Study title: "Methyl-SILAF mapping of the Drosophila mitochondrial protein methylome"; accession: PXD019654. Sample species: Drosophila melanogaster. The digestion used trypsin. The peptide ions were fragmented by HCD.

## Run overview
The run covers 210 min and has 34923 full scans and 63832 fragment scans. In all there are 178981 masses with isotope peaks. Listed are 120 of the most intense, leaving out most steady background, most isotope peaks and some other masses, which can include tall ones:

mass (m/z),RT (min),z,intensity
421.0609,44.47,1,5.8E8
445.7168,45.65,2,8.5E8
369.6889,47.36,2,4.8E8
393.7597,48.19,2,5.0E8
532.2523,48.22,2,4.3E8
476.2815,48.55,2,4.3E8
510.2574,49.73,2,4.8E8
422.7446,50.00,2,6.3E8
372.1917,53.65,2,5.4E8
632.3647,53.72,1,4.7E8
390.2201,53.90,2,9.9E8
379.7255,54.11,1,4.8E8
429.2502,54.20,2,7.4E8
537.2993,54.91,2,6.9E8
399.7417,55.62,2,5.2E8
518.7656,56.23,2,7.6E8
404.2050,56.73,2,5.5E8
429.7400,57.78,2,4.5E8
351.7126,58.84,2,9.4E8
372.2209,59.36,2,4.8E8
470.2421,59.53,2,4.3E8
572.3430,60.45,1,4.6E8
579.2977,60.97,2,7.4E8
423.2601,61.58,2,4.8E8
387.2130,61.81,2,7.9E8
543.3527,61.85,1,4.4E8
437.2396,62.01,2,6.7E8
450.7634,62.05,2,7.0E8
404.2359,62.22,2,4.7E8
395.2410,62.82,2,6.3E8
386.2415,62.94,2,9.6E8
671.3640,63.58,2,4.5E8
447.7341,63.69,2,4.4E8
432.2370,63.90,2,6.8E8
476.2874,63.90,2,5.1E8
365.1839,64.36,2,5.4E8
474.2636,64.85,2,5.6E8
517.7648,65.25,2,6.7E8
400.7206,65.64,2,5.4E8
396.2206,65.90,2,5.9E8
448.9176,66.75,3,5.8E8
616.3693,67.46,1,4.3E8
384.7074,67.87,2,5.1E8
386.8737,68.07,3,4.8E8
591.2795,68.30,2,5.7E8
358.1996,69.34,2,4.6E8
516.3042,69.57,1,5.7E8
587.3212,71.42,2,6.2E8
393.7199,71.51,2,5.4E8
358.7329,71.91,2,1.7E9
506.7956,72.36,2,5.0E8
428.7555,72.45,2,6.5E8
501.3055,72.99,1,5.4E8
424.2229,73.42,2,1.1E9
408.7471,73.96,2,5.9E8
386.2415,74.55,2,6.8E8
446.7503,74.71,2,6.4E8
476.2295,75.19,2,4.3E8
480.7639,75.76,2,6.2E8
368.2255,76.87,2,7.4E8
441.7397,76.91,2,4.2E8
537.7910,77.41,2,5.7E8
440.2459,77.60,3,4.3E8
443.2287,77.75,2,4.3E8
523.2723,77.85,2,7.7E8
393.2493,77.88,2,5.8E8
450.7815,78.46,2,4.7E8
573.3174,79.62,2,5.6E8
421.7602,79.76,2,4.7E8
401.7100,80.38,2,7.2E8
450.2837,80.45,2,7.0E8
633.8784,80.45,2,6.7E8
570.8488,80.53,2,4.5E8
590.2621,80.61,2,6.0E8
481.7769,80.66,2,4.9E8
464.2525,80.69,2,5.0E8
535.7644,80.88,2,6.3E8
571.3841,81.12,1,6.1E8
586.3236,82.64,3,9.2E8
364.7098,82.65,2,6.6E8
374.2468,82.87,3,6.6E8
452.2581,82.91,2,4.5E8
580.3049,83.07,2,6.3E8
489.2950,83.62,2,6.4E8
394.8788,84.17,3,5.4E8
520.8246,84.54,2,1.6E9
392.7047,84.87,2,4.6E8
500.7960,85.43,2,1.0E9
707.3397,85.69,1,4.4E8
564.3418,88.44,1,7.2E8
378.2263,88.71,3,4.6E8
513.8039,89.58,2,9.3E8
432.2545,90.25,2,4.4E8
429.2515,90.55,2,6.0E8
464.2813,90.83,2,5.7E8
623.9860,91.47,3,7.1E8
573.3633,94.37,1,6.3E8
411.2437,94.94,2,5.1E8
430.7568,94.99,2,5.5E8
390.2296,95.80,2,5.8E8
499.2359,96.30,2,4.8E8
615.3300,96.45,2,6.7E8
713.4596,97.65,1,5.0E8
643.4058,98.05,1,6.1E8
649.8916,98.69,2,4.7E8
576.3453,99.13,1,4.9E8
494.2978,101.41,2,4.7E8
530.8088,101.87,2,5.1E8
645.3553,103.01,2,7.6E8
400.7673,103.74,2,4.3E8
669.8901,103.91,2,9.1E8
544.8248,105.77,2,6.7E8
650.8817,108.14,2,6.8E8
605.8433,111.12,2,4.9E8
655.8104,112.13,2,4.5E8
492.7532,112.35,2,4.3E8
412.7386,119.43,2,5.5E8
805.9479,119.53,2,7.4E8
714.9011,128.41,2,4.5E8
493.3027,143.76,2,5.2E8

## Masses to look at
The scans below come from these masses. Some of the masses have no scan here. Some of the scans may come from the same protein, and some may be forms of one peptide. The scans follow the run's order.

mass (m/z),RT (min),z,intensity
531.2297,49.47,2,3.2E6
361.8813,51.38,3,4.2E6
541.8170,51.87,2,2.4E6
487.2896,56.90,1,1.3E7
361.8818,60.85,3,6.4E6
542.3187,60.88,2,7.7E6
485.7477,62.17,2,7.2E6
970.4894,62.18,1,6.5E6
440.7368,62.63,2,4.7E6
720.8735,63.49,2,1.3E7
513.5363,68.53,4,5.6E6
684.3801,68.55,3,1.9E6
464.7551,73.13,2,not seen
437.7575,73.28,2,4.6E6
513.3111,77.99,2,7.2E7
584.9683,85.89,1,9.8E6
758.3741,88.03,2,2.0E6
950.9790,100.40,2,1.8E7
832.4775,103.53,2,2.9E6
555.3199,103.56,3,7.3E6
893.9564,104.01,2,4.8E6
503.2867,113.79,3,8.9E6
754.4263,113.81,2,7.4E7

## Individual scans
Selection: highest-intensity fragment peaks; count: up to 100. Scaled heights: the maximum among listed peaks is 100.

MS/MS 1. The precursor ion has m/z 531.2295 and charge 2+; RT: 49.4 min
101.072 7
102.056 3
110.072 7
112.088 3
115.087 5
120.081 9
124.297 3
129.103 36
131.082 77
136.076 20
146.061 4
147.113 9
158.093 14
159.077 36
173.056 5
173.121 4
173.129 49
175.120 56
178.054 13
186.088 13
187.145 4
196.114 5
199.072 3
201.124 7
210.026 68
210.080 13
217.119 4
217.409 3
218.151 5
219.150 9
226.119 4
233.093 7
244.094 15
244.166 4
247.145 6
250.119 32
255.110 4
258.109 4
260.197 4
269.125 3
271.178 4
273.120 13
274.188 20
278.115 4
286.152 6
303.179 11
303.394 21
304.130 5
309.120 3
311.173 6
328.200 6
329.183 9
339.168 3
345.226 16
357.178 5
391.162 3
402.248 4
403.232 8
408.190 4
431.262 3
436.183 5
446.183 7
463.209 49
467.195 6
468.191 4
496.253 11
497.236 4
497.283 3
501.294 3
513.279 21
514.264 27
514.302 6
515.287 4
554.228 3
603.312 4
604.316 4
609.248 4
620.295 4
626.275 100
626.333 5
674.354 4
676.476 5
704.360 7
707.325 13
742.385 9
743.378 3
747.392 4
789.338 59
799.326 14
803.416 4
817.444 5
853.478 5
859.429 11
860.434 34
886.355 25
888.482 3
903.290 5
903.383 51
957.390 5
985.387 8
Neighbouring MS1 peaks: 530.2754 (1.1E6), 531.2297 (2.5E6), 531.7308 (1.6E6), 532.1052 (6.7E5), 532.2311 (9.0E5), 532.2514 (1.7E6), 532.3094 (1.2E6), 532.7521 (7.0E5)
Marked peaks: 175.120 [y1 +R], 303.179 [y2 +Q], 463.209 [y3 +C[+57.0215]], 626.275 [y4 +Y], 789.338 [y5 +Y], 903.383 [y6 +N], 159.077 [b2 +SA], 273.120 [b3 +N], 436.183 [b4 +Y], 158.093 [y1-17], 286.152 [y2-17], 446.183 [y3-17], 609.248 [y4-17], 886.355 [y6-17], 957.390 [y7-17], 255.110 [b3-18], 131.082 [a2], 408.190 [a4], 186.088 [internal AN], 250.119 [internal NY-28], 278.115 [internal NY], 101.072 [imm(Q)], 112.088 [imm(R-17)], 136.076 [imm(Y)]
Peptide matches:
  SANYYC[+57.0215]QR (confidence 99%)
From: NADH dehydrogenase [ubiquinone] 1 alpha subcomplex subunit 7 (ND-B14.5A, O97418)

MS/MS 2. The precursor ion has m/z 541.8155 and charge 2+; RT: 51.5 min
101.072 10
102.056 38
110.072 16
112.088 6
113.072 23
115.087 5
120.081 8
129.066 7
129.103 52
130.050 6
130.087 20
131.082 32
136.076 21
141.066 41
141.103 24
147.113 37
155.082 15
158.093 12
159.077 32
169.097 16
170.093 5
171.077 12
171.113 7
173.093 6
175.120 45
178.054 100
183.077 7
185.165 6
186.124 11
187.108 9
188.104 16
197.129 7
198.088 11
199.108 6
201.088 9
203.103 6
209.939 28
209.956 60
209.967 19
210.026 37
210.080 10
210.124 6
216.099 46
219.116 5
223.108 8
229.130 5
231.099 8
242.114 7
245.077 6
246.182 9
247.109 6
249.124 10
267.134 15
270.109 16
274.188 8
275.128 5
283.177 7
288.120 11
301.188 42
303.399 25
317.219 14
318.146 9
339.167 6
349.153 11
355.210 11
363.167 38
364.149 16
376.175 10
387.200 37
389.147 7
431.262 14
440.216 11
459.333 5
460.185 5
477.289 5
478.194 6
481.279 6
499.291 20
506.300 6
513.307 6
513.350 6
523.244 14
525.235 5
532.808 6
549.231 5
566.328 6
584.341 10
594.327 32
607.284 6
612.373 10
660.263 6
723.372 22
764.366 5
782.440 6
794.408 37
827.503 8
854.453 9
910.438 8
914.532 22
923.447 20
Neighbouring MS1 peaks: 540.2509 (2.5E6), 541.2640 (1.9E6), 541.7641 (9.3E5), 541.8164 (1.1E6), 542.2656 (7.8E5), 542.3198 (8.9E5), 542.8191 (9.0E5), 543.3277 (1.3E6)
Marked peaks: 147.113 [y1 +K], 301.188 [y3 +PG], 499.291 [y5 +PT], 612.373 [y6 +L], 827.503 [y8 +SK], 914.532 [y9 +S], 506.300 [y10^2 +P], 169.097 [b2 +AP], 584.341 [b6], 782.440 [b8 +PT], 129.103 [y1-18], 130.087 [y1-17], 186.124 [y2-18], 187.108 [y2-17], 283.177 [y3-18], 481.279 [y5-18], 566.328 [b6-18], 141.103 [a2], 532.808 [precursor-18^2]
Peptide matches:
  APSSKLPTPGK (confidence 99%)
From: NADH dehydrogenase [ubiquinone] 1 alpha subcomplex subunit 7 (ND-B14.5A, O97418)

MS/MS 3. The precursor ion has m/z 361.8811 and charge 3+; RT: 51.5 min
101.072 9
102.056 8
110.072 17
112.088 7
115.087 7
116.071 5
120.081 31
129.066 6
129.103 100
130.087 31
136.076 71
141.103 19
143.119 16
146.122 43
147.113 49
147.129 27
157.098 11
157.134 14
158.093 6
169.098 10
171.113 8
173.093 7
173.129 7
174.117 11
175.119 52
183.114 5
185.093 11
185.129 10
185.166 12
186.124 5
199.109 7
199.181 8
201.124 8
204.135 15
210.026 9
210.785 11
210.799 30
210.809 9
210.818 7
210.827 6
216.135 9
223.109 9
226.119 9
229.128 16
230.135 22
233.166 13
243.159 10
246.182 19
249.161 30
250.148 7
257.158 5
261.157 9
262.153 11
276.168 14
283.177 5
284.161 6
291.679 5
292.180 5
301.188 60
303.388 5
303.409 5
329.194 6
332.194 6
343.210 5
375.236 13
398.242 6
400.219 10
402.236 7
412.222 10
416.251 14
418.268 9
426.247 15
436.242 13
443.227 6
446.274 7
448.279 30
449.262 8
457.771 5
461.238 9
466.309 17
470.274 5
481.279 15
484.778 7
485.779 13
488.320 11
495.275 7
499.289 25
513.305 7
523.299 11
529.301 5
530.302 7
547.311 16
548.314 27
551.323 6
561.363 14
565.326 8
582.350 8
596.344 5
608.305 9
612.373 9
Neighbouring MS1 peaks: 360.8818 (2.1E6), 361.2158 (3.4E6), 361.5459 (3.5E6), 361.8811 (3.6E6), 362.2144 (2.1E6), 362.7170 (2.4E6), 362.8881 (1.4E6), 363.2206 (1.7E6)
Marked peaks: 147.113 [y1 +K], 204.135 [y2 +G], 301.188 [y3 +P], 402.236 [y4 +T], 499.289 [y5 +P], 250.148 [y5^2], 612.373 [y6 +L], 457.771 [y9^2 +SSK], 169.098 [b2 +AP], 129.103 [y1-18], 130.087 [y1-17], 186.124 [y2-18], 283.177 [y3-18], 284.161 [y3-17], 481.279 [y5-18], 449.262 [y9-17^2], 332.194 [b7-18^2], 141.103 [a2]
Peptide matches:
  APSSKLPTPGK as its M+1 isotope (confidence 99%)
From: NADH dehydrogenase [ubiquinone] 1 alpha subcomplex subunit 7 (ND-B14.5A, O97418)

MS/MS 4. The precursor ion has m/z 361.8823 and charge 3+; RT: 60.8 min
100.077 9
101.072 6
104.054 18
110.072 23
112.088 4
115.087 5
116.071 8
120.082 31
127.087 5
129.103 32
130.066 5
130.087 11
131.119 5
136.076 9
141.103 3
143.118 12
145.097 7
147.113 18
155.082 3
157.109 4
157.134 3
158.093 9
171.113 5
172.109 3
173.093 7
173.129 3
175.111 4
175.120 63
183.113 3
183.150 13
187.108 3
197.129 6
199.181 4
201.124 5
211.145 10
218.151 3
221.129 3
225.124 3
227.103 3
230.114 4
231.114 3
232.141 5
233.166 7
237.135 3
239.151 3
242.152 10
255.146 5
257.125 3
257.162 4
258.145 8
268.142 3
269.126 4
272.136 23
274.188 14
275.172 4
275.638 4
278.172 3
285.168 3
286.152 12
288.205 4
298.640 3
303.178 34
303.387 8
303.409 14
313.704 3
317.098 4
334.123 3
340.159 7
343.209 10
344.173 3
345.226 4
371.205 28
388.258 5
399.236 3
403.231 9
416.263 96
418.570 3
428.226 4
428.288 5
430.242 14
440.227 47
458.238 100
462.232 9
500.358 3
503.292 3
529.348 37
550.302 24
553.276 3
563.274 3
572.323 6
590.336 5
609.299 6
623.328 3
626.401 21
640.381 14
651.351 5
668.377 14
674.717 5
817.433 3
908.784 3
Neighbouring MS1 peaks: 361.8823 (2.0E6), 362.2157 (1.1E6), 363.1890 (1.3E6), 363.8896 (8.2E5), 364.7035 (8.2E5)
Marked peaks: 175.120 [y1 +R], 303.178 [y2 +Q], 416.263 [y3 +I], 529.348 [y4 +L], 626.401 [y5 +P], 313.704 [y5^2], 272.136 [b2 +RD], 371.205 [b3 +V], 458.238 [b4 +S], 668.377 [b6 +PL], 157.109 [y1-18], 158.093 [y1-17], 285.168 [y2-18], 286.152 [y2-17], 399.236 [y3-17], 440.227 [b4-18], 651.351 [b6-17], 343.209 [a3], 430.242 [a4], 640.381 [a6], 183.150 [internal PL-28], 187.108 [internal VS], 211.145 [internal PL], 242.152 [internal IQ], 101.072 [imm(Q)], 112.088 [imm(R-17)]
Peptide matches:
  RDVSPLIQR (confidence 99%)
From: NADH dehydrogenase [ubiquinone] 1 alpha subcomplex subunit 7 (ND-B14.5A, O97418)

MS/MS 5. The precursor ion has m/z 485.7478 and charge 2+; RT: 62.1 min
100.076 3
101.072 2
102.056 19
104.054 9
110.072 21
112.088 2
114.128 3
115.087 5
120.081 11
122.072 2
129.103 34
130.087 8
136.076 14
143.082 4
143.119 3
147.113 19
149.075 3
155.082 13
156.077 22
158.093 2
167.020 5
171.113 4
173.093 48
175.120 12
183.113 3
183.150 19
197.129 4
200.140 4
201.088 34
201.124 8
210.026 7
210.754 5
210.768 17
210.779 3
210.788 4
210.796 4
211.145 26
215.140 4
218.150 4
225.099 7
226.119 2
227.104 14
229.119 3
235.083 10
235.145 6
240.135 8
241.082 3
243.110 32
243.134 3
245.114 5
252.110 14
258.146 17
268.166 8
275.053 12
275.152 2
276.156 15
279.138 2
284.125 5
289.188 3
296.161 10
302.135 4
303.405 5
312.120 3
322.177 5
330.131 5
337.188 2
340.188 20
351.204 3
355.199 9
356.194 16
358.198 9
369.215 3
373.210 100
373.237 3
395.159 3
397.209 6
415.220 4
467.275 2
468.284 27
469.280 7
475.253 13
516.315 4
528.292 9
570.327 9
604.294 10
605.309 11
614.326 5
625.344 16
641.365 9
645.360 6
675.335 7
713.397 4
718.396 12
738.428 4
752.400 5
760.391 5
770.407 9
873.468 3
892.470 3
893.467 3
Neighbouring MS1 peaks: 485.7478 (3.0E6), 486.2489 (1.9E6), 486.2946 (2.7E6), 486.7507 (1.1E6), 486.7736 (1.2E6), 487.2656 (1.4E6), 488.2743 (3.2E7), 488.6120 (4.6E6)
Marked peaks: 147.113 [y1 +K], 218.150 [y2 +A], 289.188 [y3 +A], 475.253 [y5 +GE], 604.294 [y6 +E], 675.335 [y7 +A], 296.161 [b3 +[-17.0265]-QLA], 129.103 [y1-18], 130.087 [y1-17], 200.140 [y2-18], 201.124 [y2-17], 279.138 [b3-17], 197.129 [a2], 268.166 [a3], 101.072 [imm(Q)], 102.056 [imm(E)]
Peptide matches:
  [-17.0265]-QLAAEGEAAK (confidence 90%)
From: NADH dehydrogenase [ubiquinone] 1 alpha subcomplex subunit 7 (ND-B14.5A, O97418)

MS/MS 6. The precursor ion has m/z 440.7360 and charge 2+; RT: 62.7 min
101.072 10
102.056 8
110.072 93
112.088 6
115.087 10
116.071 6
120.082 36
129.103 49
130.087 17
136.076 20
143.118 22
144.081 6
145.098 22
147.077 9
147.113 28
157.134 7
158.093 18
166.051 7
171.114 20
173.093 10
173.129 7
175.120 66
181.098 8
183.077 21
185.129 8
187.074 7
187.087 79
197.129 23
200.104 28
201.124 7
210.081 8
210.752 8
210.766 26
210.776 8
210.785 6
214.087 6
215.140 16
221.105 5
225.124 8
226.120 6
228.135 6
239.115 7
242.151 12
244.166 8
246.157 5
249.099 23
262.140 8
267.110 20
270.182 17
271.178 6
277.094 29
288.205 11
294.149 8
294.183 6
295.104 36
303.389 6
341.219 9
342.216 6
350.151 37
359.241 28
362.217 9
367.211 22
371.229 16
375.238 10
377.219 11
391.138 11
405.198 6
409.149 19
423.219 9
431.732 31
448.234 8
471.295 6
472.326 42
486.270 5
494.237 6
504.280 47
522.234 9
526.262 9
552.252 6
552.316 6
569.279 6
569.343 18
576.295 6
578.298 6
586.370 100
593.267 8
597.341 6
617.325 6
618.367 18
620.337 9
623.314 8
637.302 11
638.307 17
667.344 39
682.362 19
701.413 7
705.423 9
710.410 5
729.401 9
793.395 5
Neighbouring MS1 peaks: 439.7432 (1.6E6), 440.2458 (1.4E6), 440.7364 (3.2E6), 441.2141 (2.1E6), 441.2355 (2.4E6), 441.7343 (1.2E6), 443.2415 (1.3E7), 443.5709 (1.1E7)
Marked peaks: 175.120 [y1 +R], 288.205 [y2 +L], 359.241 [y3 +A], 472.326 [y4 +L], 586.370 [y5 +N], 362.217 [y6^2 +H], 295.104 [b2 +[+27.9949]-EH], 409.149 [b3 +N], 522.234 [b4 +L], 593.267 [b5 +A], 158.093 [y1-17], 271.178 [y2-17], 342.216 [y3-17], 569.343 [y5-17], 277.094 [b2-18], 391.138 [b3-18], 267.110 [a2], 494.237 [a4], 431.732 [precursor-18^2], 102.056 [imm(E)], 110.072 [imm(H)], 112.088 [imm(R-17)]
Peptide matches:
  [+27.9949]-EHNLALR (confidence 85%)
From: NADH dehydrogenase [ubiquinone] 1 alpha subcomplex subunit 7 (ND-B14.5A, O97418)

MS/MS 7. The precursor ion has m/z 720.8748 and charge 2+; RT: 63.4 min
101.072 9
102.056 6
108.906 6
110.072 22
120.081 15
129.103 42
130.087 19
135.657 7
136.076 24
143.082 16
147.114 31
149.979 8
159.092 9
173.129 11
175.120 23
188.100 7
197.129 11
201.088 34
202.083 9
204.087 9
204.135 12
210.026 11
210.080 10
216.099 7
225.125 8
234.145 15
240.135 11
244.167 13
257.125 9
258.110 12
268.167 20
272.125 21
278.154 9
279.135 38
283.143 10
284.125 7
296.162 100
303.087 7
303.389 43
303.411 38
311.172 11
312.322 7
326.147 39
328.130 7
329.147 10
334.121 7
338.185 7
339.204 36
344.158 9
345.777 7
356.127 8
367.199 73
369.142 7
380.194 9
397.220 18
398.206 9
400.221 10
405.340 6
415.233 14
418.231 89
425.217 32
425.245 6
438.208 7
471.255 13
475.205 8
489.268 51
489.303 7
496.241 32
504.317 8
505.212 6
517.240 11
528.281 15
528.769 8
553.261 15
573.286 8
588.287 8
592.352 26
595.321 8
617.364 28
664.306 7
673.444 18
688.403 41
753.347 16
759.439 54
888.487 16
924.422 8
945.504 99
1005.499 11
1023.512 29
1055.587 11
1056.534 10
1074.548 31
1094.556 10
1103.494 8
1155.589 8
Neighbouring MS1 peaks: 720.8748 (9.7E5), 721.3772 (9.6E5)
Compared with scan 5, this peptide measures about 470.25 Da heavier. Recurring here: that scan's b3 and y1. Moved by the same mass: that scan's y2 to 688.403 (y7 here), y3 to 759.439 (y8 here), y5 to 945.504 (y10 here), y6 to 1074.548 (y11 here).
Marked peaks: 147.114 [y1 +K], 234.145 [y2 +S], 418.231 [y4 +PS], 489.268 [y5 +A], 617.364 [y6 +K], 688.403 [y7 +A], 759.439 [y8 +A], 888.487 [y9 +E], 945.504 [y10 +G], 1074.548 [y11 +E], 225.125 [b2 +[-17.0265]-QL], 296.162 [b3 +A], 367.199 [b4 +A], 496.241 [b5 +E], 553.261 [b6 +G], 753.347 [b8 +EA], 1023.512 [b11 +AKA], 129.103 [y1-18], 130.087 [y1-17], 400.221 [y4-18], 471.255 [y5-18], 1056.534 [y11-18], 528.769 [y11-18^2], 278.154 [b3-18], 279.135 [b3-17], 1005.499 [b11-18], 197.129 [a2], 268.167 [a3], 339.204 [a4], 143.082 [internal AA], 201.088 [internal AE], 258.110 [internal AEG], 272.125 [internal AAE], 329.147 [internal AAEG], 101.072 [imm(Q)], 102.056 [imm(E)]
Peptide matches:
  [-17.0265]-QLAAEGEAAKAPSSK (confidence 99%)
From: NADH dehydrogenase [ubiquinone] 1 alpha subcomplex subunit 7 (ND-B14.5A, O97418)

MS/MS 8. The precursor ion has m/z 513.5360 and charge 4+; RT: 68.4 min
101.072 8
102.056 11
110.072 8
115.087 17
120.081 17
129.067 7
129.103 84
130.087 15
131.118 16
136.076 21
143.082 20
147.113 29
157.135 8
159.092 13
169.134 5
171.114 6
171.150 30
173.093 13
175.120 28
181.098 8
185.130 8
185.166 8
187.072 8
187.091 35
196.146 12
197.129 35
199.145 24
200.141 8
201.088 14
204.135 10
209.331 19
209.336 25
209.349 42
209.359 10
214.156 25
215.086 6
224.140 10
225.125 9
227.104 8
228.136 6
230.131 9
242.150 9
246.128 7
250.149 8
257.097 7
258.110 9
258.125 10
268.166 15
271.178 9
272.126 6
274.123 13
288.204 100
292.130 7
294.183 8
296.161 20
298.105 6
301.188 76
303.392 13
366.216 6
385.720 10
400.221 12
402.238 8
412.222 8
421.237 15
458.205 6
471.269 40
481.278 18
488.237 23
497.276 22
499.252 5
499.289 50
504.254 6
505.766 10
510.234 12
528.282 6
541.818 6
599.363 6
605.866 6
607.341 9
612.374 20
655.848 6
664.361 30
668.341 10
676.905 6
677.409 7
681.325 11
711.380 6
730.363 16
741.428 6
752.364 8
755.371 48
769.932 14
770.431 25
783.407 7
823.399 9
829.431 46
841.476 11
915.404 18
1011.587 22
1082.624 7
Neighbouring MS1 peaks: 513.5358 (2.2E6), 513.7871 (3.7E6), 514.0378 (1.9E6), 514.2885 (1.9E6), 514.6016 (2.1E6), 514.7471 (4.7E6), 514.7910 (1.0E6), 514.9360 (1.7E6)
Compared with scan 2, this peptide measures about 968.50 Da heavier. Shared peaks include scan 2's y1, y3, y5 and y6.
Marked peaks: 147.113 [y1 +K], 204.135 [y2 +G], 301.188 [y3 +P], 402.238 [y4 +T], 499.289 [y5 +P], 250.149 [y5^2], 612.374 [y6 +L], 1011.587 [y10], 1082.624 [y11 +A], 541.818 [y11^2], 605.866 [y12^2 +K], 676.905 [y14^2 +AA], 741.428 [y15^2 +E], 769.932 [y16^2 +G], 242.150 [b2 +QL], 129.103 [y1-18], 130.087 [y1-17], 481.278 [y5-18], 224.140 [b2-18], 225.125 [b2-17], 296.161 [b3-17], 366.216 [b4-18], 681.325 [b7-18], 752.364 [b8-18], 823.399 [b9-18], 711.380 [b15-18^2], 101.072 [a1], 214.156 [a2], 258.110 [internal AEG], 271.178 [internal AAK], 272.126 [internal AAE], 400.221 [internal EAAK], 102.056 [imm(E)], 677.409 [y14^2+i], 770.431 [y16^2+i]
Peptide matches:
  QLAAEGEAAKAPSSKLPTPGK (confidence 99%)
From: NADH dehydrogenase [ubiquinone] 1 alpha subcomplex subunit 7 (ND-B14.5A, O97418)

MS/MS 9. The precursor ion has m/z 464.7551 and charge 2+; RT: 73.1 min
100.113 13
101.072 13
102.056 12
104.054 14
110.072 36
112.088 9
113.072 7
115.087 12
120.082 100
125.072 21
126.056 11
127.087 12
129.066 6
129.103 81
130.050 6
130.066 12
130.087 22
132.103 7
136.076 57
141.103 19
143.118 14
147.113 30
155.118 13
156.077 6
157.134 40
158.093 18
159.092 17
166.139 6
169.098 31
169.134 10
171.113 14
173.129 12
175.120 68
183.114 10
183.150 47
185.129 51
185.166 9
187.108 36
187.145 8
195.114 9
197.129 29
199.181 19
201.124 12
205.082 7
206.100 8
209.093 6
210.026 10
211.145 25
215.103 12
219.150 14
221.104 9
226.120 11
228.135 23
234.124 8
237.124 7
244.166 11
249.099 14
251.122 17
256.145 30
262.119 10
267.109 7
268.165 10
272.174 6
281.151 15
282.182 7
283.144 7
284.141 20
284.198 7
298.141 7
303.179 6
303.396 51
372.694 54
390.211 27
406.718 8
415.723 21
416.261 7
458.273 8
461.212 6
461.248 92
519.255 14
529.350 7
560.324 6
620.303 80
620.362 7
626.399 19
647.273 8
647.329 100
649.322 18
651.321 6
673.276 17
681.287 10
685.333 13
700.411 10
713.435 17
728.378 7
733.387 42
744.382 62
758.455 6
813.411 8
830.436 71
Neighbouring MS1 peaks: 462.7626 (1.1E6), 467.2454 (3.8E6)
Marked peaks: 175.120 [y1 +R], 390.211 [y3 +NT], 461.248 [y4 +A], 647.329 [y5 +W], 744.382 [y6 +P], 372.694 [y6^2], 185.129 [b2 +LA], 282.182 [b3 +P], 158.093 [y1-17], 157.134 [a2], 112.088 [imm(R-17)], 159.092 [imm(W)]
Peptide matches:
  LAPWANTR (confidence 95%)
From: DnaJ homolog subfamily B member 9 (Dmel\CG7133, Q9VNW1)

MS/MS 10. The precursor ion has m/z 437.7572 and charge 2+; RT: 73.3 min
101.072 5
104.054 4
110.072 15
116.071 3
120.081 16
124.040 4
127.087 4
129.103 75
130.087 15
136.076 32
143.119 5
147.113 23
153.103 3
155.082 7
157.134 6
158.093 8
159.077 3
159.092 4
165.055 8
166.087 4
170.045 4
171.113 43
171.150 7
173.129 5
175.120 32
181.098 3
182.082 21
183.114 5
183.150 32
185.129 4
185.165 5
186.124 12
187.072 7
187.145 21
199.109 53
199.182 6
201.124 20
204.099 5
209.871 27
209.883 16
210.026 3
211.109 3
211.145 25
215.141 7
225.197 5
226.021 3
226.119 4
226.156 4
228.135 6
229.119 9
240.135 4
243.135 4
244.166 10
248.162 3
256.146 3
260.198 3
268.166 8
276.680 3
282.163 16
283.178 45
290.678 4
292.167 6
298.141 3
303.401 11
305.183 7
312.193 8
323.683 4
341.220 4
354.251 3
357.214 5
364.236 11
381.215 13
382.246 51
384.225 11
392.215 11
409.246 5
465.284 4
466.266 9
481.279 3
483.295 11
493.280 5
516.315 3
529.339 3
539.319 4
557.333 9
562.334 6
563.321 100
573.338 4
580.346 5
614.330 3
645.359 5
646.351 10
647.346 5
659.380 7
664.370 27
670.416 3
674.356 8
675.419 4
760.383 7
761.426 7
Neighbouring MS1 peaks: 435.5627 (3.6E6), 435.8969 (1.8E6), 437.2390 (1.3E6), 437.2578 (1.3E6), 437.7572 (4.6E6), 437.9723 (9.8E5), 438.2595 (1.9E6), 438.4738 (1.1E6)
Marked peaks: 182.082 [y1 +Y], 563.321 [y5], 282.163 [y5^2], 664.370 [y6 +T], 761.426 [y7 +P], 381.215 [y7^2], 211.145 [b2 +LP], 312.193 [b3 +T], 409.246 [b4 +P], 466.266 [b5 +G], 647.346 [y6-17], 323.683 [y6-18^2], 675.419 [b7-18], 183.150 [a2], 283.178 [internal PGK], 382.246 [internal PGKV], 384.225 [internal TPGK], 481.279 [internal PTPGK], 580.346 [internal PTPGKV], 136.076 [imm(Y)]
Peptide matches:
  LPTPGKVY (confidence 98%)
From: NADH dehydrogenase [ubiquinone] 1 alpha subcomplex subunit 7 (ND-B14.5A, O97418)

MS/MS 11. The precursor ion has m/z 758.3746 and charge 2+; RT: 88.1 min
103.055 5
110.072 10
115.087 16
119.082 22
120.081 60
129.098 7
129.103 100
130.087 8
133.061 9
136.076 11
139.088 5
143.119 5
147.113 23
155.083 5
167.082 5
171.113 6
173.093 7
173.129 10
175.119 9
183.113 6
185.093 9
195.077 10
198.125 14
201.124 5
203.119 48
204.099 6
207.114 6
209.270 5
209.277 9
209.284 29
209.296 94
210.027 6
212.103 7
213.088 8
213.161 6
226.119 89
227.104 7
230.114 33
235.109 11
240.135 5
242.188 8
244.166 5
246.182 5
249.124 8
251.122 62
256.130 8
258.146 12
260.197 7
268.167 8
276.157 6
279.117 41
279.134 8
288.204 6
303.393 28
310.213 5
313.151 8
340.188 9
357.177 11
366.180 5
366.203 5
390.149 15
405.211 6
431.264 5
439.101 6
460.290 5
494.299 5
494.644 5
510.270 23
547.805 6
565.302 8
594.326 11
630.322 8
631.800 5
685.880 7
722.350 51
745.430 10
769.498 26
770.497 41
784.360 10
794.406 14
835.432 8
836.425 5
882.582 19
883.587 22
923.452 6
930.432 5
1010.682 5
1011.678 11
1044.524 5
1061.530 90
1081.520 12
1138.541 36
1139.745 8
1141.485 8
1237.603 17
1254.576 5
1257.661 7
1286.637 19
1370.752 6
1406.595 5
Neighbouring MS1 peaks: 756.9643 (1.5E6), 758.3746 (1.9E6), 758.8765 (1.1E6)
Marked peaks: 510.270 [y5], 722.350 [y7 +PD], 835.432 [y8 +I], 1061.530 [y10 +PE], 1286.637 [y12 +PQ], 230.114 [b2 +TQ], 794.406 [b7], 212.103 [b2-18], 213.088 [b2-17], 110.072 [imm(H)]
Peptide matches:
  TQPQPEIPDGPSHL (confidence 70%)
From: NADH dehydrogenase [ubiquinone] 1 alpha subcomplex subunit 7 (ND-B14.5A, O97418), if the peptide is right

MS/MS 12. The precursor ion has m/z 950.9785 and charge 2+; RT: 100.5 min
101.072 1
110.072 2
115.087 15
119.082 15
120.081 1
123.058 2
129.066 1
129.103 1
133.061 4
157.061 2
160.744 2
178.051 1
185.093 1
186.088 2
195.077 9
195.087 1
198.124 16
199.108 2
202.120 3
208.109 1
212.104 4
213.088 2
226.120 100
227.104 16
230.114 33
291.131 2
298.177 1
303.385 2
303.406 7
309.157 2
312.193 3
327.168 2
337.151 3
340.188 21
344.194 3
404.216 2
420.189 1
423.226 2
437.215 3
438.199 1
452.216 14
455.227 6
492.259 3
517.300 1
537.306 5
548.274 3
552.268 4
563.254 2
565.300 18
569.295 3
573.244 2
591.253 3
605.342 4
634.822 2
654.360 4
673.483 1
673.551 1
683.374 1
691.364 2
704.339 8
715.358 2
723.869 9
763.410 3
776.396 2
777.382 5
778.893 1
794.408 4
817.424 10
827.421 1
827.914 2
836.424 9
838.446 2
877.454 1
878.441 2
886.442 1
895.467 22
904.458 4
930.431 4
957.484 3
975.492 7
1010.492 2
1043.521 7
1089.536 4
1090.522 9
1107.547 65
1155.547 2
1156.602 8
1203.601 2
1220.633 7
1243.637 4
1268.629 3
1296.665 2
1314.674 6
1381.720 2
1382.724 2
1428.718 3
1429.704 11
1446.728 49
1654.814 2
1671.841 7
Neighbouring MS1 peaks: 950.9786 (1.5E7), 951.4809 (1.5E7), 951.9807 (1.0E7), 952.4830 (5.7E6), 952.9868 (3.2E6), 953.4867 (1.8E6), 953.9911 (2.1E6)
Marked peaks: 133.061 [y1 +N], 291.131 [y3 +SA], 404.216 [y4 +L], 517.300 [y5 +L], 654.360 [y6 +H], 838.446 [y8 +PS], 895.467 [y9 +G], 1010.492 [y10 +D], 1107.547 [y11 +P], 1220.633 [y12 +I], 1446.728 [y14 +PE], 723.869 [y14^2], 1671.841 [y16 +PQ], 836.424 [y16^2], 230.114 [b2 +TQ], 327.168 [b3 +P], 455.227 [b4 +Q], 794.408 [b7 +PEI], 186.088 [y2-18], 877.454 [y9-18], 878.441 [y9-17], 1089.536 [y11-18], 1090.522 [y11-17], 1203.601 [y12-17], 1428.718 [y14-18], 1429.704 [y14-17], 715.358 [y14-17^2], 778.893 [y15-18^2], 1654.814 [y16-17], 827.421 [y16-18^2], 827.914 [y16-17^2], 212.104 [b2-18], 213.088 [b2-17], 309.157 [b3-18], 437.215 [b4-18], 438.199 [b4-17], 776.396 [b7-18], 777.382 [b7-17], 202.120 [a2], 185.093 [internal PS], 198.124 [internal QP-28], 199.108 [internal PE-28], 226.120 [internal QP], 227.104 [internal PE], 340.188 [internal PEI], 452.216 [internal PQPE], 552.268 [internal PEIPD], 565.300 [internal PQPEI], 591.253 [internal PDGPSH], 101.072 [imm(Q)], 110.072 [imm(H)]
Peptide matches:
  TQPQPEIPDGPSHLLSAN (confidence 99%)
From: NADH dehydrogenase [ubiquinone] 1 alpha subcomplex subunit 7 (ND-B14.5A, O97418)

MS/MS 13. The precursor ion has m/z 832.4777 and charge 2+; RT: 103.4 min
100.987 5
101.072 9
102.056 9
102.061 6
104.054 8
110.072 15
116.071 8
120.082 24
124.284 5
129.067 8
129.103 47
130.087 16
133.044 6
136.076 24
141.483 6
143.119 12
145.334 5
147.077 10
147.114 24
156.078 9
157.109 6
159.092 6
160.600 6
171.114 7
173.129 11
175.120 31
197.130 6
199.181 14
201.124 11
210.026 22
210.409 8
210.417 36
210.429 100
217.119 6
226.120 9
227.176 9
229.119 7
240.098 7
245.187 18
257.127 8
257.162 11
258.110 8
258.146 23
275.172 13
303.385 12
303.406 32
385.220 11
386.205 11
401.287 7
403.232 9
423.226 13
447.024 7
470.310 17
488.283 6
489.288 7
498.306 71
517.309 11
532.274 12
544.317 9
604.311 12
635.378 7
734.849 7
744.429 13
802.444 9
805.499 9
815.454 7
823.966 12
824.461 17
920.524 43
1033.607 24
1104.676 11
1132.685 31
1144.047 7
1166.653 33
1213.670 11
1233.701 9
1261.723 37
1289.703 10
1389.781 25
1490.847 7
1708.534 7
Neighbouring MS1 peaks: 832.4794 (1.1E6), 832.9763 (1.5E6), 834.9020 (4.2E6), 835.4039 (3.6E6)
Marked peaks: 147.114 [y1 +K], 275.172 [y2 +Q], 403.232 [y3 +Q], 532.274 [y4 +E], 744.429 [y6 +LV], 1166.653 [y10], 385.220 [b3 +REV], 498.306 [b4 +L], 805.499 [b7 +PPI], 920.524 [b8 +D], 1033.607 [b9 +L], 517.309 [b9^2], 1132.685 [b10 +V], 1261.723 [b11 +E], 1389.781 [b12 +Q], 129.103 [y1-18], 130.087 [y1-17], 257.162 [y2-18], 258.146 [y2-17], 386.205 [y3-17], 470.310 [a4], 1104.676 [a10], 823.966 [precursor-17^2], 423.226 [internal PPID], 635.378 [internal PPIDLV], 101.072 [imm(Q)], 102.056 [imm(E)], 824.461 [precursor-17^2+i]
Peptide matches:
  REVLPPIDLVEQQK (confidence 99%)
From: NADH dehydrogenase [ubiquinone] 1 alpha subcomplex subunit 7 (ND-B14.5A, O97418)

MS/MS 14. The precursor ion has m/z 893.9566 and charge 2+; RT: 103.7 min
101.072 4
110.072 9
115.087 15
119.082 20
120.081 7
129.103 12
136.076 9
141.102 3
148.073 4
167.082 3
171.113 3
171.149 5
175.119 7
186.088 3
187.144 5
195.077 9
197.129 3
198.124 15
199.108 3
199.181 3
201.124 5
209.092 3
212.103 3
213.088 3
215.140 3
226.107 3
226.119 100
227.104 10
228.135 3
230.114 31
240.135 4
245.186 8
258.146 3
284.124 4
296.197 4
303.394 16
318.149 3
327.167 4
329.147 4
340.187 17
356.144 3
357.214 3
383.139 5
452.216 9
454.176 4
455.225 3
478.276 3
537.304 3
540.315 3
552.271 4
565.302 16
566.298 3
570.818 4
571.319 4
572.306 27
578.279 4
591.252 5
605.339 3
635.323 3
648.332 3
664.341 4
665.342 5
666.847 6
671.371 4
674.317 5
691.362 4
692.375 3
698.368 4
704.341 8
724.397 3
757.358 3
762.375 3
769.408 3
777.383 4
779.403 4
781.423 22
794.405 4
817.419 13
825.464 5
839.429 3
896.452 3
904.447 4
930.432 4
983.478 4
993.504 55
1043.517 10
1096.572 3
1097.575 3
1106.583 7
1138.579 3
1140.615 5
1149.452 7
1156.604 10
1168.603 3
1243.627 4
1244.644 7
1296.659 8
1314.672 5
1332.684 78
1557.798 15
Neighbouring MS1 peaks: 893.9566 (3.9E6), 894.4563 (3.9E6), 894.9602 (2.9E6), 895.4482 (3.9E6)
Compared with scan 12, this peptide measures about 114.04 Da lighter. Recurring here: scan 12's b2, b3, b4 and b7. Shifted by that mass: that scan's y6 to 540.315 (y5 here), y8 to 724.397 (y7 here), y9 to 781.423 (y8 here), y10 to 896.452 (y9 here), y11 to 993.504 (y10 here).
Marked peaks: 540.315 [y5], 724.397 [y7 +PS], 781.423 [y8 +G], 896.452 [y9 +D], 993.504 [y10 +P], 1106.583 [y11 +I], 1332.684 [y13 +PE], 666.847 [y13^2], 1557.798 [y15 +PQ], 779.403 [y15^2], 230.114 [b2 +TQ], 327.167 [b3 +P], 455.225 [b4 +Q], 794.405 [b7 +PEI], 1314.672 [y13-18], 212.103 [b2-18], 213.088 [b2-17], 777.383 [b7-17], 340.187 [internal PEI], 452.216 [internal PQPE], 552.271 [internal PEIPD], 565.302 [internal PQPEI], 591.252 [internal PDGPSH], 101.072 [imm(Q)], 110.072 [imm(H)]
Peptide matches:
  TQPQPEIPDGPSHLLSA (confidence 99%)
From: NADH dehydrogenase [ubiquinone] 1 alpha subcomplex subunit 7 (ND-B14.5A, O97418)

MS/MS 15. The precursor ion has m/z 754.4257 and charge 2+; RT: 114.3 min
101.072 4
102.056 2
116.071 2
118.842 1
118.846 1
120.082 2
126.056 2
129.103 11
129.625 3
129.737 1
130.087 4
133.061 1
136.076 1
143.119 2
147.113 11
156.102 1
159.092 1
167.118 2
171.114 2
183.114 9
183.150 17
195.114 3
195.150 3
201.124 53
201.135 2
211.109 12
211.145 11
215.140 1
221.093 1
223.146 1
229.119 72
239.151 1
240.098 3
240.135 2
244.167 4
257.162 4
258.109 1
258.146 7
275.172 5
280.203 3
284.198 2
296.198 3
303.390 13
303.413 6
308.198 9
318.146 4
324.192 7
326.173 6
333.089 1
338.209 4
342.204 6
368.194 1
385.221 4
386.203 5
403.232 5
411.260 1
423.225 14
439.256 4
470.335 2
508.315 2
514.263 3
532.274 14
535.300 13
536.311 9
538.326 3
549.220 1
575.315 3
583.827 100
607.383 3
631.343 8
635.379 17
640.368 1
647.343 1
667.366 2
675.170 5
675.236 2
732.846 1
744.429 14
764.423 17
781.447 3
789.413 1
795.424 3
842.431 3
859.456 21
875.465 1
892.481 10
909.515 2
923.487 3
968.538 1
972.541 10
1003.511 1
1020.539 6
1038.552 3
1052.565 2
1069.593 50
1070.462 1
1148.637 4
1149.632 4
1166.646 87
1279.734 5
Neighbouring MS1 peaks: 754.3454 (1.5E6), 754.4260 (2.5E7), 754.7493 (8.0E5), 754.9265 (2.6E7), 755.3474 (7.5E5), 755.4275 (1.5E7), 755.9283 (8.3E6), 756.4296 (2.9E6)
Compared with scan 13, the neutral mass is about 156.10 Da lighter. Shared peaks include scan 13's y1, y2, y3, y4, y6 and y10. Shifted by that mass: scan 13's b3 to 229.119 (b2 here), b4 to 342.204 (b3 here), b8 to 764.423 (b7 here).
Marked peaks: 147.113 [y1 +K], 275.172 [y2 +Q], 403.232 [y3 +Q], 532.274 [y4 +E], 631.343 [y5 +V], 744.429 [y6 +L], 859.456 [y7 +D], 972.541 [y8 +I], 1069.593 [y9 +P], 535.300 [y9^2], 1166.646 [y10 +P], 583.827 [y10^2], 1279.734 [y11 +L], 640.368 [y11^2], 229.119 [b2 +EV], 342.204 [b3 +L], 439.256 [b4 +P], 536.311 [b5 +P], 764.423 [b7 +ID], 129.103 [y1-18], 130.087 [y1-17], 257.162 [y2-18], 258.146 [y2-17], 385.221 [y3-18], 386.203 [y3-17], 514.263 [y4-18], 842.431 [y7-17], 1052.565 [y9-17], 1148.637 [y10-18], 575.315 [y10-17^2], 211.109 [b2-18], 324.192 [b3-18], 102.056 [a1], 201.124 [a2], 411.260 [a4], 508.315 [a5], 167.118 [internal PP-28], 183.150 [internal LP-28], 195.114 [internal PP], 211.145 [internal LP], 240.098 [internal EQ-18], 258.109 [internal EQ], 308.198 [internal LPP], 326.173 [internal PID], 423.225 [internal PPID], 538.326 [internal PIDLV], 635.379 [internal PPIDLV], 667.366 [internal PIDLVE], 101.072 [imm(Q)], 1149.632 [y10-18+i]
Peptide matches:
  EVLPPIDLVEQQK (confidence 99%)
From: NADH dehydrogenase [ubiquinone] 1 alpha subcomplex subunit 7 (ND-B14.5A, O97418)

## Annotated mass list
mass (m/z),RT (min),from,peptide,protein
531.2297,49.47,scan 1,SANYYC[+57.0215]QR,ND-B14.5A
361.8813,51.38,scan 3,APSSKLPTPGK as its M+1 isotope,ND-B14.5A
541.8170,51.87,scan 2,APSSKLPTPGK,ND-B14.5A
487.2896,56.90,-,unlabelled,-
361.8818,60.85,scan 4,RDVSPLIQR,ND-B14.5A
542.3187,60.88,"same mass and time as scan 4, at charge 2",RDVSPLIQR,ND-B14.5A
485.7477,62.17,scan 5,[-17.0265]-QLAAEGEAAK,ND-B14.5A
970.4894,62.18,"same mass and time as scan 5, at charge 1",[-17.0265]-QLAAEGEAAK,ND-B14.5A
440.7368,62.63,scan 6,[+27.9949]-EHNLALR,ND-B14.5A
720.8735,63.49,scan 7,[-17.0265]-QLAAEGEAAKAPSSK,ND-B14.5A
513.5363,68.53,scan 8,QLAAEGEAAKAPSSKLPTPGK,ND-B14.5A
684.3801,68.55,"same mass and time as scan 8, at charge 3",QLAAEGEAAKAPSSKLPTPGK,ND-B14.5A
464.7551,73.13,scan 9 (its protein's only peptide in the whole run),LAPWANTR,DnaJ homolog subfamily B member 9 (Q9VNW1) (rests on one peptide)
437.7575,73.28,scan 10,LPTPGKVY,ND-B14.5A
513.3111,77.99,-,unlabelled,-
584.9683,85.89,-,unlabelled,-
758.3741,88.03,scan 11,TQPQPEIPDGPSHL (uncertain),"ND-B14.5A, if the peptide is right"
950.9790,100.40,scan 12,TQPQPEIPDGPSHLLSAN,ND-B14.5A
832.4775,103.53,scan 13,REVLPPIDLVEQQK,ND-B14.5A
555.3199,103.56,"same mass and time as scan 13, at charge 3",REVLPPIDLVEQQK,ND-B14.5A
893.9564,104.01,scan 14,TQPQPEIPDGPSHLLSA,ND-B14.5A
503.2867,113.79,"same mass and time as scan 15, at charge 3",EVLPPIDLVEQQK,ND-B14.5A
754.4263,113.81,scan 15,EVLPPIDLVEQQK,ND-B14.5A

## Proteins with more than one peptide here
- Scans 1, 2, 3, 4, 5, 6, 7, 8, 10, 12, 13, 14 and 15: 12 peptides of NADH dehydrogenase [ubiquinone] 1 alpha subcomplex subunit 7 (ND-B14.5A, O97418). These scans cover residues 6-14, 23-29, 38-60 and 64-100 of its 103 residues. Scan 11 may belong here too.